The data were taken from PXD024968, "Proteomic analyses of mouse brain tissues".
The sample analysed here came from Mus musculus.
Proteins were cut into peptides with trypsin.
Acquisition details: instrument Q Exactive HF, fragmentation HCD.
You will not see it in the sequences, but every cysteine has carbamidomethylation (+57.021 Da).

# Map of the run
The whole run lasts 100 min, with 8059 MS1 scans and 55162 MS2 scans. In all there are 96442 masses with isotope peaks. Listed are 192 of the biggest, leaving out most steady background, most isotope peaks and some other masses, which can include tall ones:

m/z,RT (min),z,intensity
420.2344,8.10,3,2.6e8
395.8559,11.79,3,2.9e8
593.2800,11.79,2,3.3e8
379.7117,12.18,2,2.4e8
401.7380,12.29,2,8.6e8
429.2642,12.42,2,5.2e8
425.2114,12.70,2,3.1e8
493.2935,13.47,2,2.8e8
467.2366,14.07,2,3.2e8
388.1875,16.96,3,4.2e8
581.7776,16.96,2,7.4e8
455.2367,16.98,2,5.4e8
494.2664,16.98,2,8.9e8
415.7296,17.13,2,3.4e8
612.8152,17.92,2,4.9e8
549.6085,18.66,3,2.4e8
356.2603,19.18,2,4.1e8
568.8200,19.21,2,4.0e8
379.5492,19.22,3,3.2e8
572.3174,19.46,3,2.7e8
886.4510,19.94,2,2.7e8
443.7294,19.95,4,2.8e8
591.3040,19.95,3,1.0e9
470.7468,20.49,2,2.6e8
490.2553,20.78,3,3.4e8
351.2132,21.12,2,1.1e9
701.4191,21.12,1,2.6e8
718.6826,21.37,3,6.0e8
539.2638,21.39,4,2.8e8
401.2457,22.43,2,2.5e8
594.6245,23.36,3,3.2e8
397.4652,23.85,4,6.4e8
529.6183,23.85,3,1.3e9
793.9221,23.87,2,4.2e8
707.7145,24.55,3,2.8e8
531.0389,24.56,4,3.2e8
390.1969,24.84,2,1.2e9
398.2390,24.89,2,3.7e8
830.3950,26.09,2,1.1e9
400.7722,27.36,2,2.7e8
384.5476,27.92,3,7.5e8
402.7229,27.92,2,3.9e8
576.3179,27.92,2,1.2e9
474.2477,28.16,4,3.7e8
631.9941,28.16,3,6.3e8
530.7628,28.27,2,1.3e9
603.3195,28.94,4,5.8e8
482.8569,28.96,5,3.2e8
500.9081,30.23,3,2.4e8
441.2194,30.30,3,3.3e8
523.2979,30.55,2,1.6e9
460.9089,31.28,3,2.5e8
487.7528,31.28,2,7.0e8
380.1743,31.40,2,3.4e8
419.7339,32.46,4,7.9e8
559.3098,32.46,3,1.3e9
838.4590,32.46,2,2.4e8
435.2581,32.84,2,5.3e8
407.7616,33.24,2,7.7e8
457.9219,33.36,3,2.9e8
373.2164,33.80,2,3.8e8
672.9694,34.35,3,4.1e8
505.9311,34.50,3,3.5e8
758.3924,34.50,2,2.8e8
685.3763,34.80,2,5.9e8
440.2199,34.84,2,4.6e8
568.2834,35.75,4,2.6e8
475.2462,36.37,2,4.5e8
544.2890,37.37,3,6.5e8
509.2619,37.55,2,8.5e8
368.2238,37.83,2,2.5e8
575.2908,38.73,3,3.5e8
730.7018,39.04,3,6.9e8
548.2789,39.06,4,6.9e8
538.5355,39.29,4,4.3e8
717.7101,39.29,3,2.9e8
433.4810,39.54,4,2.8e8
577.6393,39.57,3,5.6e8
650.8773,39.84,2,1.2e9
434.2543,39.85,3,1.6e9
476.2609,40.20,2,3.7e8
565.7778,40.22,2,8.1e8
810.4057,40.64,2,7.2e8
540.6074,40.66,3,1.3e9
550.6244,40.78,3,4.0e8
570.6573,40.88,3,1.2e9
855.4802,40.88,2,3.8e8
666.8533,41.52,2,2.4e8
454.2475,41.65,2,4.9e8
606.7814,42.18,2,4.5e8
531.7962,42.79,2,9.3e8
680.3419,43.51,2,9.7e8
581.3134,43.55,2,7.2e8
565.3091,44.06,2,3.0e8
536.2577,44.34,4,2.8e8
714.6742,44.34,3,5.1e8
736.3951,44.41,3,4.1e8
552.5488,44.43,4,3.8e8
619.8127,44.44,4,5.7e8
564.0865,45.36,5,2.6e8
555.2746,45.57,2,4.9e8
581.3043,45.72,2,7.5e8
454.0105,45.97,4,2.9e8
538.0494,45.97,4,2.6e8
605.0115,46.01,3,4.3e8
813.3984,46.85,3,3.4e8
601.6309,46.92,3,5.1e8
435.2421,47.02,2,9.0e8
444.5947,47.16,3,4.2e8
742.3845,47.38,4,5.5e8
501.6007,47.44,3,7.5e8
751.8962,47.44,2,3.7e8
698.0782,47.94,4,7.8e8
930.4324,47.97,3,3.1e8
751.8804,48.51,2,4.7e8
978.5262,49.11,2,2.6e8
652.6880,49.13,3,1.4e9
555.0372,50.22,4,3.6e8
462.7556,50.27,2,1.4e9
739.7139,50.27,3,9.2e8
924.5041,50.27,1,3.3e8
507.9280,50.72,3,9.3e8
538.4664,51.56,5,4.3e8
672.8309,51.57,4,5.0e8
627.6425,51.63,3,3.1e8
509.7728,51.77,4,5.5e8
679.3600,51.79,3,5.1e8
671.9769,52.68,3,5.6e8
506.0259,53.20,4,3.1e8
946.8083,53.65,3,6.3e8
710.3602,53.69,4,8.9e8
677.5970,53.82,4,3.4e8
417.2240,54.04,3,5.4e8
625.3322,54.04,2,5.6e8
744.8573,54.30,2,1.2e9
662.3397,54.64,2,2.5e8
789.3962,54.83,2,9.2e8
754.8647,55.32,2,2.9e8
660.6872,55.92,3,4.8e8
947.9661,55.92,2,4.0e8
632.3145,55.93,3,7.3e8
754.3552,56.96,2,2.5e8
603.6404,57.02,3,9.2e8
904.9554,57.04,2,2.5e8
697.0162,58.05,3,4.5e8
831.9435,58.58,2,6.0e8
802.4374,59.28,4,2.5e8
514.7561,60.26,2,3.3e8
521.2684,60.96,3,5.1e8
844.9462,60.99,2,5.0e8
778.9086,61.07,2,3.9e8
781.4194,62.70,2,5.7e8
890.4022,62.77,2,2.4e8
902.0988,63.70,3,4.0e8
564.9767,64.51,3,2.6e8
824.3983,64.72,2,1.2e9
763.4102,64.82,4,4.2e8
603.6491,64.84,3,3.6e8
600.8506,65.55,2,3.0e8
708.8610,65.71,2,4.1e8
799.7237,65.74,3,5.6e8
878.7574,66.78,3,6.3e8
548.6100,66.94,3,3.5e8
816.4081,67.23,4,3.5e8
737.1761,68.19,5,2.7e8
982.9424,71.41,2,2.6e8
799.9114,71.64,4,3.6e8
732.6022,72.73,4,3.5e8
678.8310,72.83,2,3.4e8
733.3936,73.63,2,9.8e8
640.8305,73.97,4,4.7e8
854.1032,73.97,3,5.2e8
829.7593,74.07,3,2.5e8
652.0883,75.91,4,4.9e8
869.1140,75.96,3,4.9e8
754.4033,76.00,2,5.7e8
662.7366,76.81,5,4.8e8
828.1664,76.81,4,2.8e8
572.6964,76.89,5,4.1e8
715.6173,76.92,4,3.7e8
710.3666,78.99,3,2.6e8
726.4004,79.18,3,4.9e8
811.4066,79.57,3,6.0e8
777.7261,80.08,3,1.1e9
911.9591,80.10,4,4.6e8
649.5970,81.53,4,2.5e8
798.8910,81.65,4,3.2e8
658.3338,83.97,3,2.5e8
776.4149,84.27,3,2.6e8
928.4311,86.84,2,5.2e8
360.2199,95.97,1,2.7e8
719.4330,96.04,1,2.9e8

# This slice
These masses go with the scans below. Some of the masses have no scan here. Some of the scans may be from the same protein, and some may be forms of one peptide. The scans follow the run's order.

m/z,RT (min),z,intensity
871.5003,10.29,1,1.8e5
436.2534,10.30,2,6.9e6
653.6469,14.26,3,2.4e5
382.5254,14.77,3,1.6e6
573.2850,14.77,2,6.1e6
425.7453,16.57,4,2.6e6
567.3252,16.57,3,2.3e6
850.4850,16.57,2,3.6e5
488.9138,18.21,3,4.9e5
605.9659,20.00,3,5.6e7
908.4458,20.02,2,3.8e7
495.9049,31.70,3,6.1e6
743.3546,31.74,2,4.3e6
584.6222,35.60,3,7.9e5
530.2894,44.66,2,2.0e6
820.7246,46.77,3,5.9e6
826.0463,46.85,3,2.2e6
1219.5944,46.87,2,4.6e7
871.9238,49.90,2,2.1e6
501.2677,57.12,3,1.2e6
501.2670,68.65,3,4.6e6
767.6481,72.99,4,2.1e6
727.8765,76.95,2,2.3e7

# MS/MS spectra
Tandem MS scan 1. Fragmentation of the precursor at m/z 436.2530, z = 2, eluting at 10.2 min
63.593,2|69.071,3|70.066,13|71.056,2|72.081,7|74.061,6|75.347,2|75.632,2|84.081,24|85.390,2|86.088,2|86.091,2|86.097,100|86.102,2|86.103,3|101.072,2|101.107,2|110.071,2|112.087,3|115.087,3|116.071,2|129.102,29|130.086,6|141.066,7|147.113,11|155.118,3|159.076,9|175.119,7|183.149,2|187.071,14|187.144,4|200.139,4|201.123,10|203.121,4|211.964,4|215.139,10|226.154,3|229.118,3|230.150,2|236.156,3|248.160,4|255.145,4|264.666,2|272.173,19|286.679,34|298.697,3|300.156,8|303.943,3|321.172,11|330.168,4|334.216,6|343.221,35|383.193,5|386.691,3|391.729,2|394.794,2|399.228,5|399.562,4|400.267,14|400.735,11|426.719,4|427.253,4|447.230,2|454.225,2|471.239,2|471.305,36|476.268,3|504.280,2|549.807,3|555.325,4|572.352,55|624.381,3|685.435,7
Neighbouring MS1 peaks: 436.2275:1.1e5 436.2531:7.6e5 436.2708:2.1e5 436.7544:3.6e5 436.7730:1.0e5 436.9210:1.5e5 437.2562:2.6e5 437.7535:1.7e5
Top candidate: ADITAKPR 99%
Identified fragments: {"175.12": "y1", "272.17": "y2", "400.27": "y3", "471.31": "y4", "236.16": "y4++", "572.35": "y5", "286.68": "y5++", "685.44": "y6", "343.22": "y6++", "400.74": "y7++", "187.07": "b2", "300.16": "b3", "255.15": "y2-NH3", "555.33": "y5-NH3", "334.22": "y6-H2O++", "391.73": "y7-H2O++", "383.19": "b4-H2O", "159.08": "a2", "427.25": "precursor-H2O++", "187.14": "int IT-CO", "200.14": "int AK", "201.12": "int DI-CO", "215.14": "int IT", "226.15": "int KP", "229.12": "int DI", "330.17": "int DIT", "70.07": "immonium P", "74.06": "immonium T", "84.08": "immonium K-NH3", "86.10": "immonium L/I", "101.11": "immonium K", "112.09": "immonium R-NH3"}

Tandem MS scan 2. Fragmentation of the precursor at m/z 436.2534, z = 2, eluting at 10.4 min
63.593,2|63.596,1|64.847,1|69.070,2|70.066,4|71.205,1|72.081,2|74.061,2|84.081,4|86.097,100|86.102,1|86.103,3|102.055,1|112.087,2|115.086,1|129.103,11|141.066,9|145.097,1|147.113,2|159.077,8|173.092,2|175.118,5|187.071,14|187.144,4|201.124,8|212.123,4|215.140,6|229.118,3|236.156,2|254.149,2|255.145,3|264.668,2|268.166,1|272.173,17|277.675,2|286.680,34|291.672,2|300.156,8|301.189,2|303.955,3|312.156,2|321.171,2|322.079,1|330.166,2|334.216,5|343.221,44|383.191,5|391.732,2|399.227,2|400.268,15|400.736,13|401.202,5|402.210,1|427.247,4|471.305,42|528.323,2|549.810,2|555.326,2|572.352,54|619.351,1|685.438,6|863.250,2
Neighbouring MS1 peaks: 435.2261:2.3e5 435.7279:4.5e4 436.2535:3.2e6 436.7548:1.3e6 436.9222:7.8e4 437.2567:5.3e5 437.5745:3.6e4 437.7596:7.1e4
The same precursor as scan 1 and at about the same time. Recurring here: that scan's y3, y4, y4++, y5, y5++, y6, y6++ and y7++.
Top candidate: ADITAKPR 99%
Identified fragments: {"175.12": "y1", "272.17": "y2", "400.27": "y3", "471.31": "y4", "236.16": "y4++", "572.35": "y5", "286.68": "y5++", "685.44": "y6", "343.22": "y6++", "400.74": "y7++", "187.07": "b2", "300.16": "b3", "401.20": "b4", "255.15": "y2-NH3", "555.33": "y5-NH3", "277.68": "y5-H2O++", "334.22": "y6-H2O++", "391.73": "y7-H2O++", "383.19": "b4-H2O", "159.08": "a2", "427.25": "precursor-H2O++", "145.10": "int TA-CO", "173.09": "int TA", "187.14": "int IT-CO", "201.12": "int DI-CO", "215.14": "int IT", "229.12": "int DI", "301.19": "int TAK", "312.16": "int DIT-H2O", "330.17": "int DIT", "70.07": "immonium P", "74.06": "immonium T", "84.08": "immonium K-NH3", "86.10": "immonium L/I", "112.09": "immonium R-NH3"}

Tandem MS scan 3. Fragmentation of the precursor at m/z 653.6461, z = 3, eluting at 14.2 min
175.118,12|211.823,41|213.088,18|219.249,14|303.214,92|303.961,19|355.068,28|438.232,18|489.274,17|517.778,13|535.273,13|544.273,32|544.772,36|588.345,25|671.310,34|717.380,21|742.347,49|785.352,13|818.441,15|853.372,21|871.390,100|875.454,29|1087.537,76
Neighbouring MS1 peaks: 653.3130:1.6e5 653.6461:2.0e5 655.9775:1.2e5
Top candidate: MVEVDPEAPTEEEKAQR with an M+1 precursor 60%
Identified fragments: {"175.12": "y1", "1087.54": "y9", "544.27": "y9++", "671.31": "b6", "871.39": "b8", "535.27": "y9-H2O++", "853.37": "b8-H2O", "544.77": "y9++ isotope"}

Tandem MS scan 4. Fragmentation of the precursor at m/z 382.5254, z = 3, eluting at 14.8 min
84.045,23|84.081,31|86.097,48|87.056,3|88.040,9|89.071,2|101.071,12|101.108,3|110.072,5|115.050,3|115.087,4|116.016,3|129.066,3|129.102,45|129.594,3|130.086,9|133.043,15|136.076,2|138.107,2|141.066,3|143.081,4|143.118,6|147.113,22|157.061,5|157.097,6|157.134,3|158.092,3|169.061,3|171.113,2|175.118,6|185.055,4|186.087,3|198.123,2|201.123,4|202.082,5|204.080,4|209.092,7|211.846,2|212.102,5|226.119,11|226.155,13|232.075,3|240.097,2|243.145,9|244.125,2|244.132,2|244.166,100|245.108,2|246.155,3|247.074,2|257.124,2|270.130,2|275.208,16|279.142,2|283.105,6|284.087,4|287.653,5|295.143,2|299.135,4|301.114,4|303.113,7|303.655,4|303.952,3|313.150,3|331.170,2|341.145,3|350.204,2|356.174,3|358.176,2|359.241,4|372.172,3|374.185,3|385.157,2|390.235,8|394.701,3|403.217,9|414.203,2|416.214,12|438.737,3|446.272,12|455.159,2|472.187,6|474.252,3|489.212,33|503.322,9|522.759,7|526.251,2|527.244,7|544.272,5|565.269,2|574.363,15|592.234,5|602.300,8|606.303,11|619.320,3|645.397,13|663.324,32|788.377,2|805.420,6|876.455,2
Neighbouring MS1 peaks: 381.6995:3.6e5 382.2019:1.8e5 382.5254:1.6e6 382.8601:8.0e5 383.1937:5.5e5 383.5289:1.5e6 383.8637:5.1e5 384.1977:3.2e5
Top candidate: NKMDIQGDPK 99%
Identified fragments: {"147.11": "y1", "244.17": "y2", "416.21": "y4", "544.27": "y5", "243.15": "b2", "374.19": "b3", "489.21": "b4", "245.11": "b4++", "602.30": "b5", "129.10": "y1-H2O", "130.09": "y1-NH3", "226.16": "y2-H2O", "527.24": "y5-NH3", "226.12": "b2-NH3", "356.17": "b3-H2O", "472.19": "b4-NH3", "87.06": "a1", "301.11": "int QGD", "84.05": "immonium Q-NH3", "84.08": "immonium K-NH3", "86.10": "immonium L/I", "88.04": "immonium D", "101.07": "immonium Q", "101.11": "immonium K"}

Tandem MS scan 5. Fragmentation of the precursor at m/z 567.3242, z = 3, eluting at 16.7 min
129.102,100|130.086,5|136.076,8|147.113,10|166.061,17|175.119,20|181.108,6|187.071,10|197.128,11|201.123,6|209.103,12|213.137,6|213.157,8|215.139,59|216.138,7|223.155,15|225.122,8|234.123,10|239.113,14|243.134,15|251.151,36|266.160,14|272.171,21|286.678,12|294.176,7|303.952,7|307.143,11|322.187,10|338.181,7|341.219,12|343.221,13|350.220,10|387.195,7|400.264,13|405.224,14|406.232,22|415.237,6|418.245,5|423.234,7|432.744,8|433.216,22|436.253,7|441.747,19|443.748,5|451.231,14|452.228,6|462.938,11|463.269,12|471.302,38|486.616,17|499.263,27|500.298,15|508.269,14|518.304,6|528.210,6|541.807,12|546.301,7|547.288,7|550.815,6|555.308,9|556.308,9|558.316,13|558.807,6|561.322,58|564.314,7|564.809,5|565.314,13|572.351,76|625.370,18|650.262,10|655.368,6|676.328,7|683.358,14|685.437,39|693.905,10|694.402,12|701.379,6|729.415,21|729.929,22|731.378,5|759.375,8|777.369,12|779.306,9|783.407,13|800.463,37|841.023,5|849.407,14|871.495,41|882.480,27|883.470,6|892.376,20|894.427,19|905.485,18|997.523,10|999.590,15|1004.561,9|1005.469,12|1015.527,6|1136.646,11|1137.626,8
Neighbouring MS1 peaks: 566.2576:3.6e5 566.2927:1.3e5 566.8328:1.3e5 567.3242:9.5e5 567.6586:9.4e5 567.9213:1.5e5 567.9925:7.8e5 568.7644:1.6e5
Relative to scan 2, the neutral mass is about 828.46 Da heavier. Recurring here: that scan's y1, y2, y3, y4, y5, y5++, y6 and y6++. Shifted by that mass: that scan's b2 to 1015.53 (b9 here).
Top candidate: ELAHIHKADITAKPR 99%
Identified fragments: {"175.12": "y1", "272.17": "y2", "400.26": "y3", "471.30": "y4", "572.35": "y5", "286.68": "y5++", "685.44": "y6", "343.22": "y6++", "800.46": "y7", "871.50": "y8", "436.25": "y8++", "999.59": "y9", "500.30": "y9++", "1136.65": "y10", "625.37": "y11++", "693.91": "y12++", "462.94": "y12+++", "729.42": "y13++", "486.62": "y13+++", "243.13": "b2", "451.23": "b4", "564.31": "b5", "701.38": "b6", "415.24": "b7++", "1015.53": "b9", "508.27": "b9++", "564.81": "b10++", "225.12": "b2-H2O", "433.22": "b4-H2O", "546.30": "b5-H2O", "683.36": "b6-H2O", "406.23": "b7-H2O++", "882.48": "b8-H2O", "883.47": "b8-NH3", "441.75": "b8-H2O++", "997.52": "b9-H2O", "499.26": "b9-H2O++", "556.31": "b10-NH3++", "215.14": "a2", "423.23": "a4", "561.32": "precursor-H2O+++", "181.11": "int AH-CO", "187.07": "int AD", "209.10": "int AH", "223.16": "int HI-CO", "251.15": "int HI", "266.16": "int HK", "322.19": "int LAH", "452.23": "int HKAD", "463.27": "y12+++ isotope", "694.40": "y12++ isotope"}

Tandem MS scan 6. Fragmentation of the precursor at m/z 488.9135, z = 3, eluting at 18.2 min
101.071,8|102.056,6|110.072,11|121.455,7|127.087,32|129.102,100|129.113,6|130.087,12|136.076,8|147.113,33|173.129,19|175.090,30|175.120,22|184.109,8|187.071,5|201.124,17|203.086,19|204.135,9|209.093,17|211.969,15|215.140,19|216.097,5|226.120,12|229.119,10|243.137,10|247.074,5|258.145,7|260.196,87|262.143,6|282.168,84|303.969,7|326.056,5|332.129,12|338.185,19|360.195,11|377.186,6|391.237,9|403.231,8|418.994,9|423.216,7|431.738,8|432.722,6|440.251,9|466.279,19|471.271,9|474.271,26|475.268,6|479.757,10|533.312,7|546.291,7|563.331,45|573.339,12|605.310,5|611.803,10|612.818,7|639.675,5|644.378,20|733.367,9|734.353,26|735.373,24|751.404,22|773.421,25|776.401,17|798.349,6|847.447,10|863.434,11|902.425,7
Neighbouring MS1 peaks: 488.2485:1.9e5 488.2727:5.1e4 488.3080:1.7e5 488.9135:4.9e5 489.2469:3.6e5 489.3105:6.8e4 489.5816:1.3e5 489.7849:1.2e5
Against scan 4, this peptide measures about 319.16 Da heavier. Shifted by that mass: that scan's y1 to 466.28 (y3 here), y2 to 563.33 (y4 here), y4 to 735.37 (y6 here), y5 to 863.43 (y7 here).
Top candidate: NKMDIQGDPKYR 99%
Identified fragments: {"175.12": "y1", "338.19": "y2", "466.28": "y3", "563.33": "y4", "282.17": "y4++", "735.37": "y6", "863.43": "y7", "611.80": "y10++", "423.22": "y7-H2O++", "479.76": "y8-H2O++", "226.12": "b2-NH3", "101.07": "immonium Q", "129.11": "immonium R", "136.08": "immonium Y"}

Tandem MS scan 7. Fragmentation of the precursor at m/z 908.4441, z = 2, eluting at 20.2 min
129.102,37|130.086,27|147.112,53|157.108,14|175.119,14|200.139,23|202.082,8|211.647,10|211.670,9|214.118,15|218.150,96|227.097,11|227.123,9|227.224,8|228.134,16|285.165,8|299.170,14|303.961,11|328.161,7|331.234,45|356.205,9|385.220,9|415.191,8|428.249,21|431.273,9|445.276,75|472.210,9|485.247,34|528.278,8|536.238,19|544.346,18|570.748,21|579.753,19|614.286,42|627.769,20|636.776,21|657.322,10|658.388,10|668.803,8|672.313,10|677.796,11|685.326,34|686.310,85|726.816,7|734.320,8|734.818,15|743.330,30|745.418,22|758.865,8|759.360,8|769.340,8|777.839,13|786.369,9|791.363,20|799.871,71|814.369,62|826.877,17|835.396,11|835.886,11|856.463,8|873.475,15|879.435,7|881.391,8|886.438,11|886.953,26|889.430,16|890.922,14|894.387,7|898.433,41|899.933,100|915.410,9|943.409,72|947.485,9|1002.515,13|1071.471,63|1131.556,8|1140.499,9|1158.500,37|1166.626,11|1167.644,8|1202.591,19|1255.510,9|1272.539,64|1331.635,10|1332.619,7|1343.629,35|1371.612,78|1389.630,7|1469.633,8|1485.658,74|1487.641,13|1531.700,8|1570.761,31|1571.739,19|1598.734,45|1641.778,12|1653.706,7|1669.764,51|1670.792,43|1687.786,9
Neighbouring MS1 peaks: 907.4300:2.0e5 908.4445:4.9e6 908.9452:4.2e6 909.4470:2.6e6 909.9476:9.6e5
Top candidate: RQAEEAEEQSNVNLAK 99%
Identified fragments: {"147.11": "y1", "218.15": "y2", "331.23": "y3", "445.28": "y4", "544.35": "y5", "658.39": "y6", "745.42": "y7", "873.48": "y8", "1002.52": "y9", "1131.56": "y10", "1202.59": "y11", "1331.64": "y12", "285.17": "b2", "356.21": "b3", "485.25": "b4", "614.29": "b5", "685.33": "b6", "814.37": "b7", "943.41": "b8", "472.21": "b8++", "1071.47": "b9", "536.24": "b9++", "1158.50": "b10", "579.75": "b10++", "1272.54": "b11", "636.78": "b11++", "1371.61": "b12", "686.31": "b12++", "1485.66": "b13", "743.33": "b13++", "1598.73": "b14", "799.87": "b14++", "1669.76": "b15", "835.40": "b15++", "129.10": "y1-H2O", "130.09": "y1-NH3", "200.14": "y2-H2O", "428.25": "y4-NH3", "657.32": "y12-H2O++", "1641.78": "y15-H2O", "1140.50": "b10-H2O", "570.75": "b10-H2O++", "1255.51": "b11-NH3", "627.77": "b11-H2O++", "677.80": "b12-NH3++", "734.32": "b13-H2O++", "734.82": "b13-NH3++", "791.36": "b14-NH3++", "826.88": "b15-NH3++", "786.37": "a7", "915.41": "a8", "899.93": "precursor-NH3++", "202.08": "int SN", "214.12": "int NV", "228.13": "int NL", "299.17": "int NLA", "328.16": "int NVN", "415.19": "int SNVN"}

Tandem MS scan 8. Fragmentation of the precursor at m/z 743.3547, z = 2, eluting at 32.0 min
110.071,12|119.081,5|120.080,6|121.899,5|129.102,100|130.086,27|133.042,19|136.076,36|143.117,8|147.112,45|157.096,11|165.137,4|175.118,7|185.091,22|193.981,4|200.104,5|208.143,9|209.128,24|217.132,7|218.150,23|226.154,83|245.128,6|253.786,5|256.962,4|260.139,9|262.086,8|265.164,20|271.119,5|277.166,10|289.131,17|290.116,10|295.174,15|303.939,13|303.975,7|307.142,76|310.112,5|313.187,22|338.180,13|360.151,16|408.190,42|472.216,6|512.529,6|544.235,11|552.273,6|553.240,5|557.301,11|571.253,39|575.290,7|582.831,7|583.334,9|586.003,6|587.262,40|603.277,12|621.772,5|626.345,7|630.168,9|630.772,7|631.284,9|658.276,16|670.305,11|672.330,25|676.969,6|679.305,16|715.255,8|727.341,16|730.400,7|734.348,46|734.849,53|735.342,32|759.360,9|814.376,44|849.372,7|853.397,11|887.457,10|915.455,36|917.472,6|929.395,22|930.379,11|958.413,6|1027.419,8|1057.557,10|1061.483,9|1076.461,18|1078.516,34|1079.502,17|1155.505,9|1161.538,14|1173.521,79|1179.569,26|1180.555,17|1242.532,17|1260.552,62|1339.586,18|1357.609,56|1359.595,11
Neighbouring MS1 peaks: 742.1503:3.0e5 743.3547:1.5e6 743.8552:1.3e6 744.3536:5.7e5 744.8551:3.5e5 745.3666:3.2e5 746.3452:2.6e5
Top candidate: KPSPFDSGVYTCK 99%
Identified fragments: {"147.11": "y1", "307.14": "y2", "408.19": "y3", "571.25": "y4", "727.34": "y6", "814.38": "y7", "929.40": "y8", "1076.46": "y9", "1173.52": "y10", "587.26": "y10++", "1260.55": "y11", "630.77": "y11++", "1357.61": "y12", "679.31": "y12++", "226.15": "b2", "313.19": "b3", "557.30": "b5", "672.33": "b6", "759.36": "b7", "915.46": "b9", "1078.52": "b10", "1179.57": "b11", "1339.59": "b12", "670.31": "b12++", "129.10": "y1-H2O", "130.09": "y1-NH3", "289.13": "y2-H2O", "290.12": "y2-NH3", "553.24": "y4-H2O", "1155.51": "y10-H2O", "1242.53": "y11-H2O", "621.77": "y11-H2O++", "208.14": "b2-H2O", "209.13": "b2-NH3", "295.17": "b3-H2O", "1061.48": "b10-NH3", "1161.54": "b11-H2O", "887.46": "a9", "734.35": "precursor-H2O++", "734.85": "precursor-NH3++", "157.10": "int GV", "185.09": "int PS", "217.13": "int PF-CO", "245.13": "int PF", "262.09": "int TC", "360.15": "int PFD", "544.24": "int PSPFD", "603.28": "int PFDSGV", "120.08": "immonium F", "133.04": "immonium C(cam)", "136.08": "immonium Y"}

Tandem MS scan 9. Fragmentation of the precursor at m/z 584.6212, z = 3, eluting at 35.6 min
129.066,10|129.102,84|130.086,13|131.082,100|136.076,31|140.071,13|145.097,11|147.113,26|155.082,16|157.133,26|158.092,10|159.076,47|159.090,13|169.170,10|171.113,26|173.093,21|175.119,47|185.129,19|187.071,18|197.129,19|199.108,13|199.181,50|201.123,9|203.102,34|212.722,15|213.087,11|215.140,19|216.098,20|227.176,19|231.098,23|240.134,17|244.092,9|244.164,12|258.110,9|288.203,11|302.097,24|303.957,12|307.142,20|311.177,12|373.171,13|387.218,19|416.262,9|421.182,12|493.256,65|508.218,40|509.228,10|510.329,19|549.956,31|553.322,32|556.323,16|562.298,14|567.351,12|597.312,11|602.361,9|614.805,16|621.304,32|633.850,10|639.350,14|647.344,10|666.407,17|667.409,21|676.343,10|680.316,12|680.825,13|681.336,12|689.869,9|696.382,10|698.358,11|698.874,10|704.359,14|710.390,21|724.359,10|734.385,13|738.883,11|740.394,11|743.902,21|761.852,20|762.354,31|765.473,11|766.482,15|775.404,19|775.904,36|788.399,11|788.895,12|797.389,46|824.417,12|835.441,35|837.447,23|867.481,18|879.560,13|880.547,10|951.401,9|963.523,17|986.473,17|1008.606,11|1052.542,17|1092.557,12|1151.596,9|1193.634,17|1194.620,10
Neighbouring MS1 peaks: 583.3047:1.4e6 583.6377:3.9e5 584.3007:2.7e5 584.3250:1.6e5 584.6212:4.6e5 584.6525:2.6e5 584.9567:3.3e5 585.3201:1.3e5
Top candidate: SAGEDVTEKTLLSNCK 99%
Identified fragments: {"147.11": "y1", "307.14": "y2", "421.18": "y3", "508.22": "y4", "621.30": "y5", "734.39": "y6", "835.44": "y7", "963.52": "y8", "1092.56": "y9", "1193.63": "y10", "597.31": "y10++", "704.36": "y12++", "797.39": "y14++", "159.08": "b2", "216.10": "b3", "129.10": "y1-H2O", "130.09": "y1-NH3", "788.40": "y14-H2O++", "131.08": "a2", "258.11": "int AGE", "302.10": "int GED", "788.90": "y14-H2O++ isotope"}

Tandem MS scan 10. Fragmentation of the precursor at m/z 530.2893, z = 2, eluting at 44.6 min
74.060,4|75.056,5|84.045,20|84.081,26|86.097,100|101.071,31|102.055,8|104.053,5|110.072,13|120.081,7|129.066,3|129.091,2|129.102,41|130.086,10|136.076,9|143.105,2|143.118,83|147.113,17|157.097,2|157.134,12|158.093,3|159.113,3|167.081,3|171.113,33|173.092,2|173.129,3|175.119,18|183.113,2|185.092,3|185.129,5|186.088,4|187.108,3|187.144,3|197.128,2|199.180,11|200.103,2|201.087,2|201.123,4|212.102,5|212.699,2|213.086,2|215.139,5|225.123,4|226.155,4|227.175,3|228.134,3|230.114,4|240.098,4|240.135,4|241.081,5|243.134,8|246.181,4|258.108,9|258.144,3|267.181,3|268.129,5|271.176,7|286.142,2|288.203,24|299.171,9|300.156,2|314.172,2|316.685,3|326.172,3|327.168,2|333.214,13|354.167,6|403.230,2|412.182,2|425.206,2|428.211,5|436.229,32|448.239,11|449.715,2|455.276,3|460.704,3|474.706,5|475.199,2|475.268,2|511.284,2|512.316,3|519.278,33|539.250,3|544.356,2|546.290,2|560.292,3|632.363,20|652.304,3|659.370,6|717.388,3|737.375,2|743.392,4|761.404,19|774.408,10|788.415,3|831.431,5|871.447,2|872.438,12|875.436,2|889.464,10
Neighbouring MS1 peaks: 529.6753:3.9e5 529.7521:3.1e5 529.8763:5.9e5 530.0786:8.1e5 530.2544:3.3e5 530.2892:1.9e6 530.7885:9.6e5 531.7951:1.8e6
Top candidate: GIQEIADSVK 99%
Identified fragments: {"147.11": "y1", "246.18": "y2", "333.21": "y3", "448.24": "y4", "519.28": "y5", "632.36": "y6", "316.69": "y6++", "761.40": "y7", "889.46": "y8", "171.11": "b2", "299.17": "b3", "428.21": "b4", "129.10": "y1-H2O", "130.09": "y1-NH3", "743.39": "y7-H2O", "871.45": "y8-H2O", "872.44": "y8-NH3", "436.23": "y8-H2O++", "143.12": "a2", "271.18": "a3", "157.13": "int IA-CO", "159.11": "int SV-CO", "185.13": "int IA", "187.11": "int SV", "215.14": "int EI-CO", "225.12": "int EI-H2O", "230.11": "int QE-CO", "240.10": "int QE-H2O", "243.13": "int EI", "258.11": "int QE", "300.16": "int IAD", "314.17": "int EIA", "84.05": "immonium E-H2O", "84.08": "immonium K-NH3", "86.10": "immonium L/I", "101.07": "immonium Q", "102.06": "immonium E"}

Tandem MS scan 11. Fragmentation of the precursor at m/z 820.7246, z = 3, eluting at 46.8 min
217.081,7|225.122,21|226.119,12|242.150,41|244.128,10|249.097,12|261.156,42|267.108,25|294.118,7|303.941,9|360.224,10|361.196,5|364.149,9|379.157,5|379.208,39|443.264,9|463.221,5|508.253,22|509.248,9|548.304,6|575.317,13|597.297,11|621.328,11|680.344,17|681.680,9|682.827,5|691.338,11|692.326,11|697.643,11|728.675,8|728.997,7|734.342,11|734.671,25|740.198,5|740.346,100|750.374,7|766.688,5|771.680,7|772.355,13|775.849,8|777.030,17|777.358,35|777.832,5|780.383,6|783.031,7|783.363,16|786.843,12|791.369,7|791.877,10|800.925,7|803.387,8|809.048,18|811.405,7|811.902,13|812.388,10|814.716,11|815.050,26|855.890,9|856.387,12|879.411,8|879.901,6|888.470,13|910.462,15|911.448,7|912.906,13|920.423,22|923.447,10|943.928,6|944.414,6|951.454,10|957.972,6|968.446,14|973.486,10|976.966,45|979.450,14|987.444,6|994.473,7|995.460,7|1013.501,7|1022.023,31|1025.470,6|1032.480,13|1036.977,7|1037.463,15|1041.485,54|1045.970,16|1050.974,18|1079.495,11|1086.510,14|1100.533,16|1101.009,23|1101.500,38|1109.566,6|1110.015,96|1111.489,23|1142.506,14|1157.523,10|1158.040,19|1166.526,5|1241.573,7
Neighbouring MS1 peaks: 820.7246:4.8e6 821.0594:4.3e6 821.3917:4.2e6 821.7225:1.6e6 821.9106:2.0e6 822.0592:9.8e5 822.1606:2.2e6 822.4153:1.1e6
Top candidate: IQHELEEAEERADIAESQVNK and a sodium ion in place of a proton (+21.982 Da), position not fixed by the fragments 45%; or LQHELEEAEERADIAESQVNK and a sodium ion in place of a proton (+21.982 Da), position not fixed by the fragments 45%
Identified fragments (best match): {"261.16": "y2", "360.22": "y3", "575.32": "y5", "888.47": "y8", "1025.47": "y9", "691.34": "y12++", "791.37": "y14++", "855.89": "y15++", "920.42": "y16++", "976.97": "y17++", "1041.49": "y18++", "1110.02": "y19++", "740.35": "y19+++", "783.03": "y20+++", "242.15": "b2", "379.21": "b3", "508.25": "b4", "621.33": "b5", "750.37": "b6", "879.41": "b7", "1079.50": "b9", "682.83": "b11++", "786.84": "b13++", "1050.97": "b18++", "1157.52": "b20++", "244.13": "y2-NH3", "968.45": "y17-NH3++", "1032.48": "y18-H2O++", "1101.01": "y19-H2O++", "1101.50": "y19-NH3++", "225.12": "b2-NH3", "361.20": "b3-H2O", "777.83": "b13-H2O++", "814.72": "precursor-H2O+++", "815.05": "precursor-NH3+++", "217.08": "int ES", "249.10": "int HE-H2O", "267.11": "int HE", "783.36": "y20+++ isotope", "791.88": "y14++ isotope", "856.39": "y15++ isotope"}

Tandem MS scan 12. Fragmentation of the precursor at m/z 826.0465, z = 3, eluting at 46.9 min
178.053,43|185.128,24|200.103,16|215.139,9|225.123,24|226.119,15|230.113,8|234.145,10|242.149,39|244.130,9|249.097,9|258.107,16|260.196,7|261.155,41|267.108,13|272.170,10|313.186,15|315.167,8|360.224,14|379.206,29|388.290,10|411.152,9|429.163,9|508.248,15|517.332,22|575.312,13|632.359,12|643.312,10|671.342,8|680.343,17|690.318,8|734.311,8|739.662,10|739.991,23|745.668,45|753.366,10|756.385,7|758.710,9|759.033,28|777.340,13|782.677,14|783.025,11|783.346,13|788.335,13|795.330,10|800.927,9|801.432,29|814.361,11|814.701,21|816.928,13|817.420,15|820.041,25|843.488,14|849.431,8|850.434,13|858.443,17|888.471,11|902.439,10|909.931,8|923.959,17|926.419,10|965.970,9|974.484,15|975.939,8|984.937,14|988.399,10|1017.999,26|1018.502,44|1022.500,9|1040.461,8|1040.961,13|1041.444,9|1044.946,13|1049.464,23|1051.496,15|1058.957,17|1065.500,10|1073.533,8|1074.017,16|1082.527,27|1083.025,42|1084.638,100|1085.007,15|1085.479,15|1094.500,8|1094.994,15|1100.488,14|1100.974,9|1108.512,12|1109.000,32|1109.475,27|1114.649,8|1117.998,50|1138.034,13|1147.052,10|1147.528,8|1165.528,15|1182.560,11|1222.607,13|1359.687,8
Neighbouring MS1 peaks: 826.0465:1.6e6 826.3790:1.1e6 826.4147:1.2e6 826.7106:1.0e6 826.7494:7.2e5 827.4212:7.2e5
Top candidate: IQHELEEAEERADIAESQVNK + a calcium ion in place of two protons (+37.947 Da) (site open) 45%; or LQHELEEAEERADIAESQVNK + a calcium ion in place of two protons (+37.947 Da) (site open) 45%
Identified fragments (best match): {"261.16": "y2", "360.22": "y3", "575.31": "y5", "888.47": "y8", "1359.69": "y12", "680.34": "y12++", "984.94": "y17++", "1049.46": "y18++", "1118.00": "y19++", "745.67": "y19+++", "242.15": "b2", "379.21": "b3", "508.25": "b4", "788.34": "b6", "988.40": "b8", "1058.96": "b18++", "1108.51": "b19++", "1165.53": "b20++", "244.13": "y2-NH3", "671.34": "y12-H2O++", "975.94": "y17-H2O++", "1040.46": "y18-H2O++", "1040.96": "y18-NH3++", "1109.00": "y19-H2O++", "1109.48": "y19-NH3++", "225.12": "b2-NH3", "820.04": "precursor-H2O+++", "315.17": "int SQV"}

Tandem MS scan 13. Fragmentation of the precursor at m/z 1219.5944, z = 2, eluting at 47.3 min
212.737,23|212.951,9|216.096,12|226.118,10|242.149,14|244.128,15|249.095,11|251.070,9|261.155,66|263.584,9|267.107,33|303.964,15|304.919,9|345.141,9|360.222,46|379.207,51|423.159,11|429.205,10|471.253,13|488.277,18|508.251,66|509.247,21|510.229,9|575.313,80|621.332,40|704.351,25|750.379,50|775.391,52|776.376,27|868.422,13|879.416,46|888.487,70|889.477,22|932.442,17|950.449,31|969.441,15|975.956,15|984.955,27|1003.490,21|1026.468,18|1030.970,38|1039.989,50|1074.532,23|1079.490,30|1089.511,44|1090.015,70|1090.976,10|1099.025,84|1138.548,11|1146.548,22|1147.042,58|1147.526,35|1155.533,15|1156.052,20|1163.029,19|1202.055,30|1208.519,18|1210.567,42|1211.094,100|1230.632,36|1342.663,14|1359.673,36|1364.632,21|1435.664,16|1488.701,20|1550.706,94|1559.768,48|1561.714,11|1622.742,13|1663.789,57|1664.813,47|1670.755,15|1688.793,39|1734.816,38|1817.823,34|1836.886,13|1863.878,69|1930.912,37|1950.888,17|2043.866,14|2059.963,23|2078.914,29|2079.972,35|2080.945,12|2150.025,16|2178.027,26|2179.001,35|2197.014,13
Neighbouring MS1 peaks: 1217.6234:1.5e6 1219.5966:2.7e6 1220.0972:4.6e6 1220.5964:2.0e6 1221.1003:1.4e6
Top candidate: IQHELEEAEERADIAESQVNK 50%; or LQHELEEAEERADIAESQVNK 50%
Identified fragments (best match): {"261.16": "y2", "360.22": "y3", "488.28": "y4", "575.31": "y5", "704.35": "y6", "775.39": "y7", "888.49": "y8", "1003.49": "y9", "1074.53": "y10", "1230.63": "y11", "1359.67": "y12", "1488.70": "y13", "1559.77": "y14", "1688.79": "y15", "1817.82": "y16", "1930.91": "y17", "2059.96": "y18", "2197.01": "y19", "1099.03": "y19++", "1163.03": "y20++", "242.15": "b2", "379.21": "b3", "508.25": "b4", "621.33": "b5", "750.38": "b6", "879.42": "b7", "950.45": "b8", "1079.49": "b9", "1208.52": "b10", "1364.63": "b11", "1435.66": "b12", "1550.71": "b13", "1663.79": "b14", "1734.82": "b15", "1863.88": "b16", "932.44": "b16++", "1950.89": "b17", "975.96": "b17++", "2078.91": "b18", "1039.99": "b18++", "2178.03": "b19", "1089.51": "b19++", "1146.55": "b20++", "244.13": "y2-NH3", "471.25": "y4-NH3", "1342.66": "y12-NH3", "1670.76": "y15-H2O", "2179.00": "y19-H2O", "1090.02": "y19-H2O++", "1030.97": "b18-H2O++", "2150.03": "a19", "1210.57": "precursor-H2O++", "1211.09": "precursor-NH3++", "216.10": "int SQ", "249.10": "int HE-H2O", "267.11": "int HE", "345.14": "int ESQ", "429.21": "int SQVN"}

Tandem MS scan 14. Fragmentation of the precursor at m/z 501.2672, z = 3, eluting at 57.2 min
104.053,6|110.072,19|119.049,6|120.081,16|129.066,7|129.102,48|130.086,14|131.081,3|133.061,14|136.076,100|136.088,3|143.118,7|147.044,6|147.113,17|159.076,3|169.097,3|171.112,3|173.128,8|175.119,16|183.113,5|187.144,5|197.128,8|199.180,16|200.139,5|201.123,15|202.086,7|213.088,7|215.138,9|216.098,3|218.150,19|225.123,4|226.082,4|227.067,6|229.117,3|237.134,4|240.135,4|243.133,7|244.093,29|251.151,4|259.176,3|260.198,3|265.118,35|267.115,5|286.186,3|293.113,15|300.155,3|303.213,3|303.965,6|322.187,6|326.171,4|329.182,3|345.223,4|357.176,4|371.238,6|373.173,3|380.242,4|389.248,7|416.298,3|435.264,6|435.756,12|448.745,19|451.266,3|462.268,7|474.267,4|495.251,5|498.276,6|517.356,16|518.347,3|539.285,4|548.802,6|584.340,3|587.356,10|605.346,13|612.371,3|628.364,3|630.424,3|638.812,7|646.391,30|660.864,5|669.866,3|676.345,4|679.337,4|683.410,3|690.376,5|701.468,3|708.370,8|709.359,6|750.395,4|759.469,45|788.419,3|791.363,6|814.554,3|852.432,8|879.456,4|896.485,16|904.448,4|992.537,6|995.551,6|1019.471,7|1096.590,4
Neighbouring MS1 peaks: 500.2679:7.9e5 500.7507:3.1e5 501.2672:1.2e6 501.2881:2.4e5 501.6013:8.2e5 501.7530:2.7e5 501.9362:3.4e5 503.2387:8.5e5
Top candidate: YELTVHLEGLEAK 99%
Identified fragments: {"147.11": "y1", "218.15": "y2", "896.49": "y8", "448.75": "y8++", "995.55": "y9", "498.28": "y9++", "1096.59": "y10", "548.80": "y10++", "605.35": "y11++", "669.87": "y12++", "293.11": "b2", "129.10": "y1-H2O", "130.09": "y1-NH3", "200.14": "y2-H2O", "201.12": "y2-NH3", "329.18": "y3-H2O", "879.46": "y8-NH3", "660.86": "y12-H2O++", "265.12": "a2", "300.16": "int LEG", "451.27": "int LTVH", "110.07": "immonium H", "136.08": "immonium Y"}

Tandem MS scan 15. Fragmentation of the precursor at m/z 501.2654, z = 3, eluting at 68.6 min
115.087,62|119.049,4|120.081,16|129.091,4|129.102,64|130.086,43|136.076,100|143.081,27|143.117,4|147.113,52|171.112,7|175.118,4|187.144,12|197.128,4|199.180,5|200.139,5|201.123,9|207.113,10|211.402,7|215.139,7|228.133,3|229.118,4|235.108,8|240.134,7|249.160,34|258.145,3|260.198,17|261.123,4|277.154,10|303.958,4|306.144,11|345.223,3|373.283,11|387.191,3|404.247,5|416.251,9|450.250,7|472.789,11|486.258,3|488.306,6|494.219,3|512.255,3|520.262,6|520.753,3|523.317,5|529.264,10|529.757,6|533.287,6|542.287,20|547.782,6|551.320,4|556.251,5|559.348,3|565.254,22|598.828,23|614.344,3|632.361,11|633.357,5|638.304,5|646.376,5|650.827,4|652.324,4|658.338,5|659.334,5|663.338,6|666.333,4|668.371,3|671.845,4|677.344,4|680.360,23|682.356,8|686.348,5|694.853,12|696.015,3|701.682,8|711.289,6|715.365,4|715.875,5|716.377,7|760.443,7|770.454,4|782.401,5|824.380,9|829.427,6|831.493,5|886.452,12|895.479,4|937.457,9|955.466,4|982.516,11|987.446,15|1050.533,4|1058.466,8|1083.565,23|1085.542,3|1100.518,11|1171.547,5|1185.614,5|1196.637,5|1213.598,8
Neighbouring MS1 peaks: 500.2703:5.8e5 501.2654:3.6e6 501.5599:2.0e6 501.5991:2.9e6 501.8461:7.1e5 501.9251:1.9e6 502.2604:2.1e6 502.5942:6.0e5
Top candidate: no confident match

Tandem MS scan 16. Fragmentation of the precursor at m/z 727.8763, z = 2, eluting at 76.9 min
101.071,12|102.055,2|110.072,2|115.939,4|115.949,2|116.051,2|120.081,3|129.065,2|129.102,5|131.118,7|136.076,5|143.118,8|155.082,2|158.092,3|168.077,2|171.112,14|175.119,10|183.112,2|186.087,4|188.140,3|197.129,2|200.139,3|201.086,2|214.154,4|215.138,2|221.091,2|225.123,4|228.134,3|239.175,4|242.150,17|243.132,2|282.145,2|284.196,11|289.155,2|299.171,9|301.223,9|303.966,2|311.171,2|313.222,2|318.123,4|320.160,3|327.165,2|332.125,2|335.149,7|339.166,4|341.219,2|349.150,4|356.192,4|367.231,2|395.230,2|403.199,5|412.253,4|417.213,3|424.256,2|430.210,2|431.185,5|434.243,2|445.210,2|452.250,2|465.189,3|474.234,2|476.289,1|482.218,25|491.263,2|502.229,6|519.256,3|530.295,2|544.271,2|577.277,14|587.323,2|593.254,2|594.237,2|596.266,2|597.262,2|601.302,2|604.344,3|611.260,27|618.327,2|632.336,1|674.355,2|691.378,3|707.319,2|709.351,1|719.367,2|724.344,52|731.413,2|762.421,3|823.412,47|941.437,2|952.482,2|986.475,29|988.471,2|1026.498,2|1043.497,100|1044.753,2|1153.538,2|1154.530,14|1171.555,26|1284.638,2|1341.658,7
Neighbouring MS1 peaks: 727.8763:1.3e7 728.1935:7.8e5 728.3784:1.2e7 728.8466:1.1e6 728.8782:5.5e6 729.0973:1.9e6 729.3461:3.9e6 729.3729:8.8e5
Top candidate: LGLQGYVLEFCR 99%
Identified fragments: {"175.12": "y1", "335.15": "y2", "482.22": "y3", "611.26": "y4", "724.34": "y5", "823.41": "y6", "986.48": "y7", "1043.50": "y8", "1171.56": "y9", "1284.64": "y10", "1341.66": "y11", "171.11": "b2", "284.20": "b3", "412.25": "b4", "632.34": "b6", "731.41": "b7", "158.09": "y1-NH3", "318.12": "y2-NH3", "465.19": "y3-NH3", "593.25": "y4-H2O", "594.24": "y4-NH3", "707.32": "y5-NH3", "1153.54": "y9-H2O", "1154.53": "y9-NH3", "577.28": "y9-H2O++", "395.23": "b4-NH3", "452.25": "b5-NH3", "143.12": "a2", "604.34": "a6", "719.37": "precursor-NH3++", "186.09": "int QG", "214.15": "int LQ-CO", "215.14": "int LE-CO", "221.09": "int GY", "225.12": "int LE-H2O", "242.15": "int LQ", "243.13": "int LE", "299.17": "int GLQ", "320.16": "int GYV", "349.15": "int QGY", "356.19": "int GLQG", "101.07": "immonium Q", "102.06": "immonium E", "120.08": "immonium F", "136.08": "immonium Y"}

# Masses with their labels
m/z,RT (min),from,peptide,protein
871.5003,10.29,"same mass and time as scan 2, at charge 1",ADITAKPR,Mybph
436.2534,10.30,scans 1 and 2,ADITAKPR,Mybph
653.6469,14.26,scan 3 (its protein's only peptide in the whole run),MVEVDPEAPTEEEKAQR with an M+1 precursor (uncertain),"Itpkb, if the peptide is right (rests on one peptide)"
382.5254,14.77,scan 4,NKMDIQGDPK,Mybph
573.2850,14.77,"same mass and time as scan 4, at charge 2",NKMDIQGDPK,Mybph
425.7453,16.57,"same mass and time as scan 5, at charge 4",ELAHIHKADITAKPR,Mybph
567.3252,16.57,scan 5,ELAHIHKADITAKPR,Mybph
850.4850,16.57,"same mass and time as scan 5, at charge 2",ELAHIHKADITAKPR,Mybph
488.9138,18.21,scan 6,NKMDIQGDPKYR,Mybph
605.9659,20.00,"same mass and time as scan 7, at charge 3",RQAEEAEEQSNVNLAK,Myh4 (or a close relative)
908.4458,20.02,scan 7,RQAEEAEEQSNVNLAK,Myh4 (or a close relative)
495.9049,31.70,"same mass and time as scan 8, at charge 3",KPSPFDSGVYTCK,Mybph
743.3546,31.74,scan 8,KPSPFDSGVYTCK,Mybph
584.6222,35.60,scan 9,SAGEDVTEKTLLSNCK,Lrpprc
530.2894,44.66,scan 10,GIQEIADSVK,Pdhx
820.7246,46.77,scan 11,IQHELEEAEERADIAESQVNK + a sodium ion in place of a proton (+21.982 Da) (site open) (I or L uncertain),Myh4 (or a close relative)
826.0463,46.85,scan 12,IQHELEEAEERADIAESQVNK with a calcium ion in place of two protons (+37.947 Da) (unlocalised) (I or L uncertain),Myh4 (or a close relative)
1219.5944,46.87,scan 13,IQHELEEAEERADIAESQVNK (I or L uncertain),Myh4 (or a close relative)
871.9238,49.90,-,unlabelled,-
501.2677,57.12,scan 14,YELTVHLEGLEAK,Mybph
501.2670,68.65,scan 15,unlabelled,-
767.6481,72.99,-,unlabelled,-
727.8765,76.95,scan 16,LGLQGYVLEFCR,Mybph

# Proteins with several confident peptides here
- Scans 1, 2, 4, 5, 6, 8, 14 and 16: 7 peptides of Myosin-binding protein H (Mybph, P70402). These scans cover residues 106-117, 250-262, 363-377, 424-435 and 449-461 of its 483 residues.
- Scans 7, 11, 12 and 13: 2 peptides of Myosin-4 (Myh4, Q5SX39). These scans cover residues 1884-1899 and 1903-1923 of its 1939 residues. Each could also come from a close relative.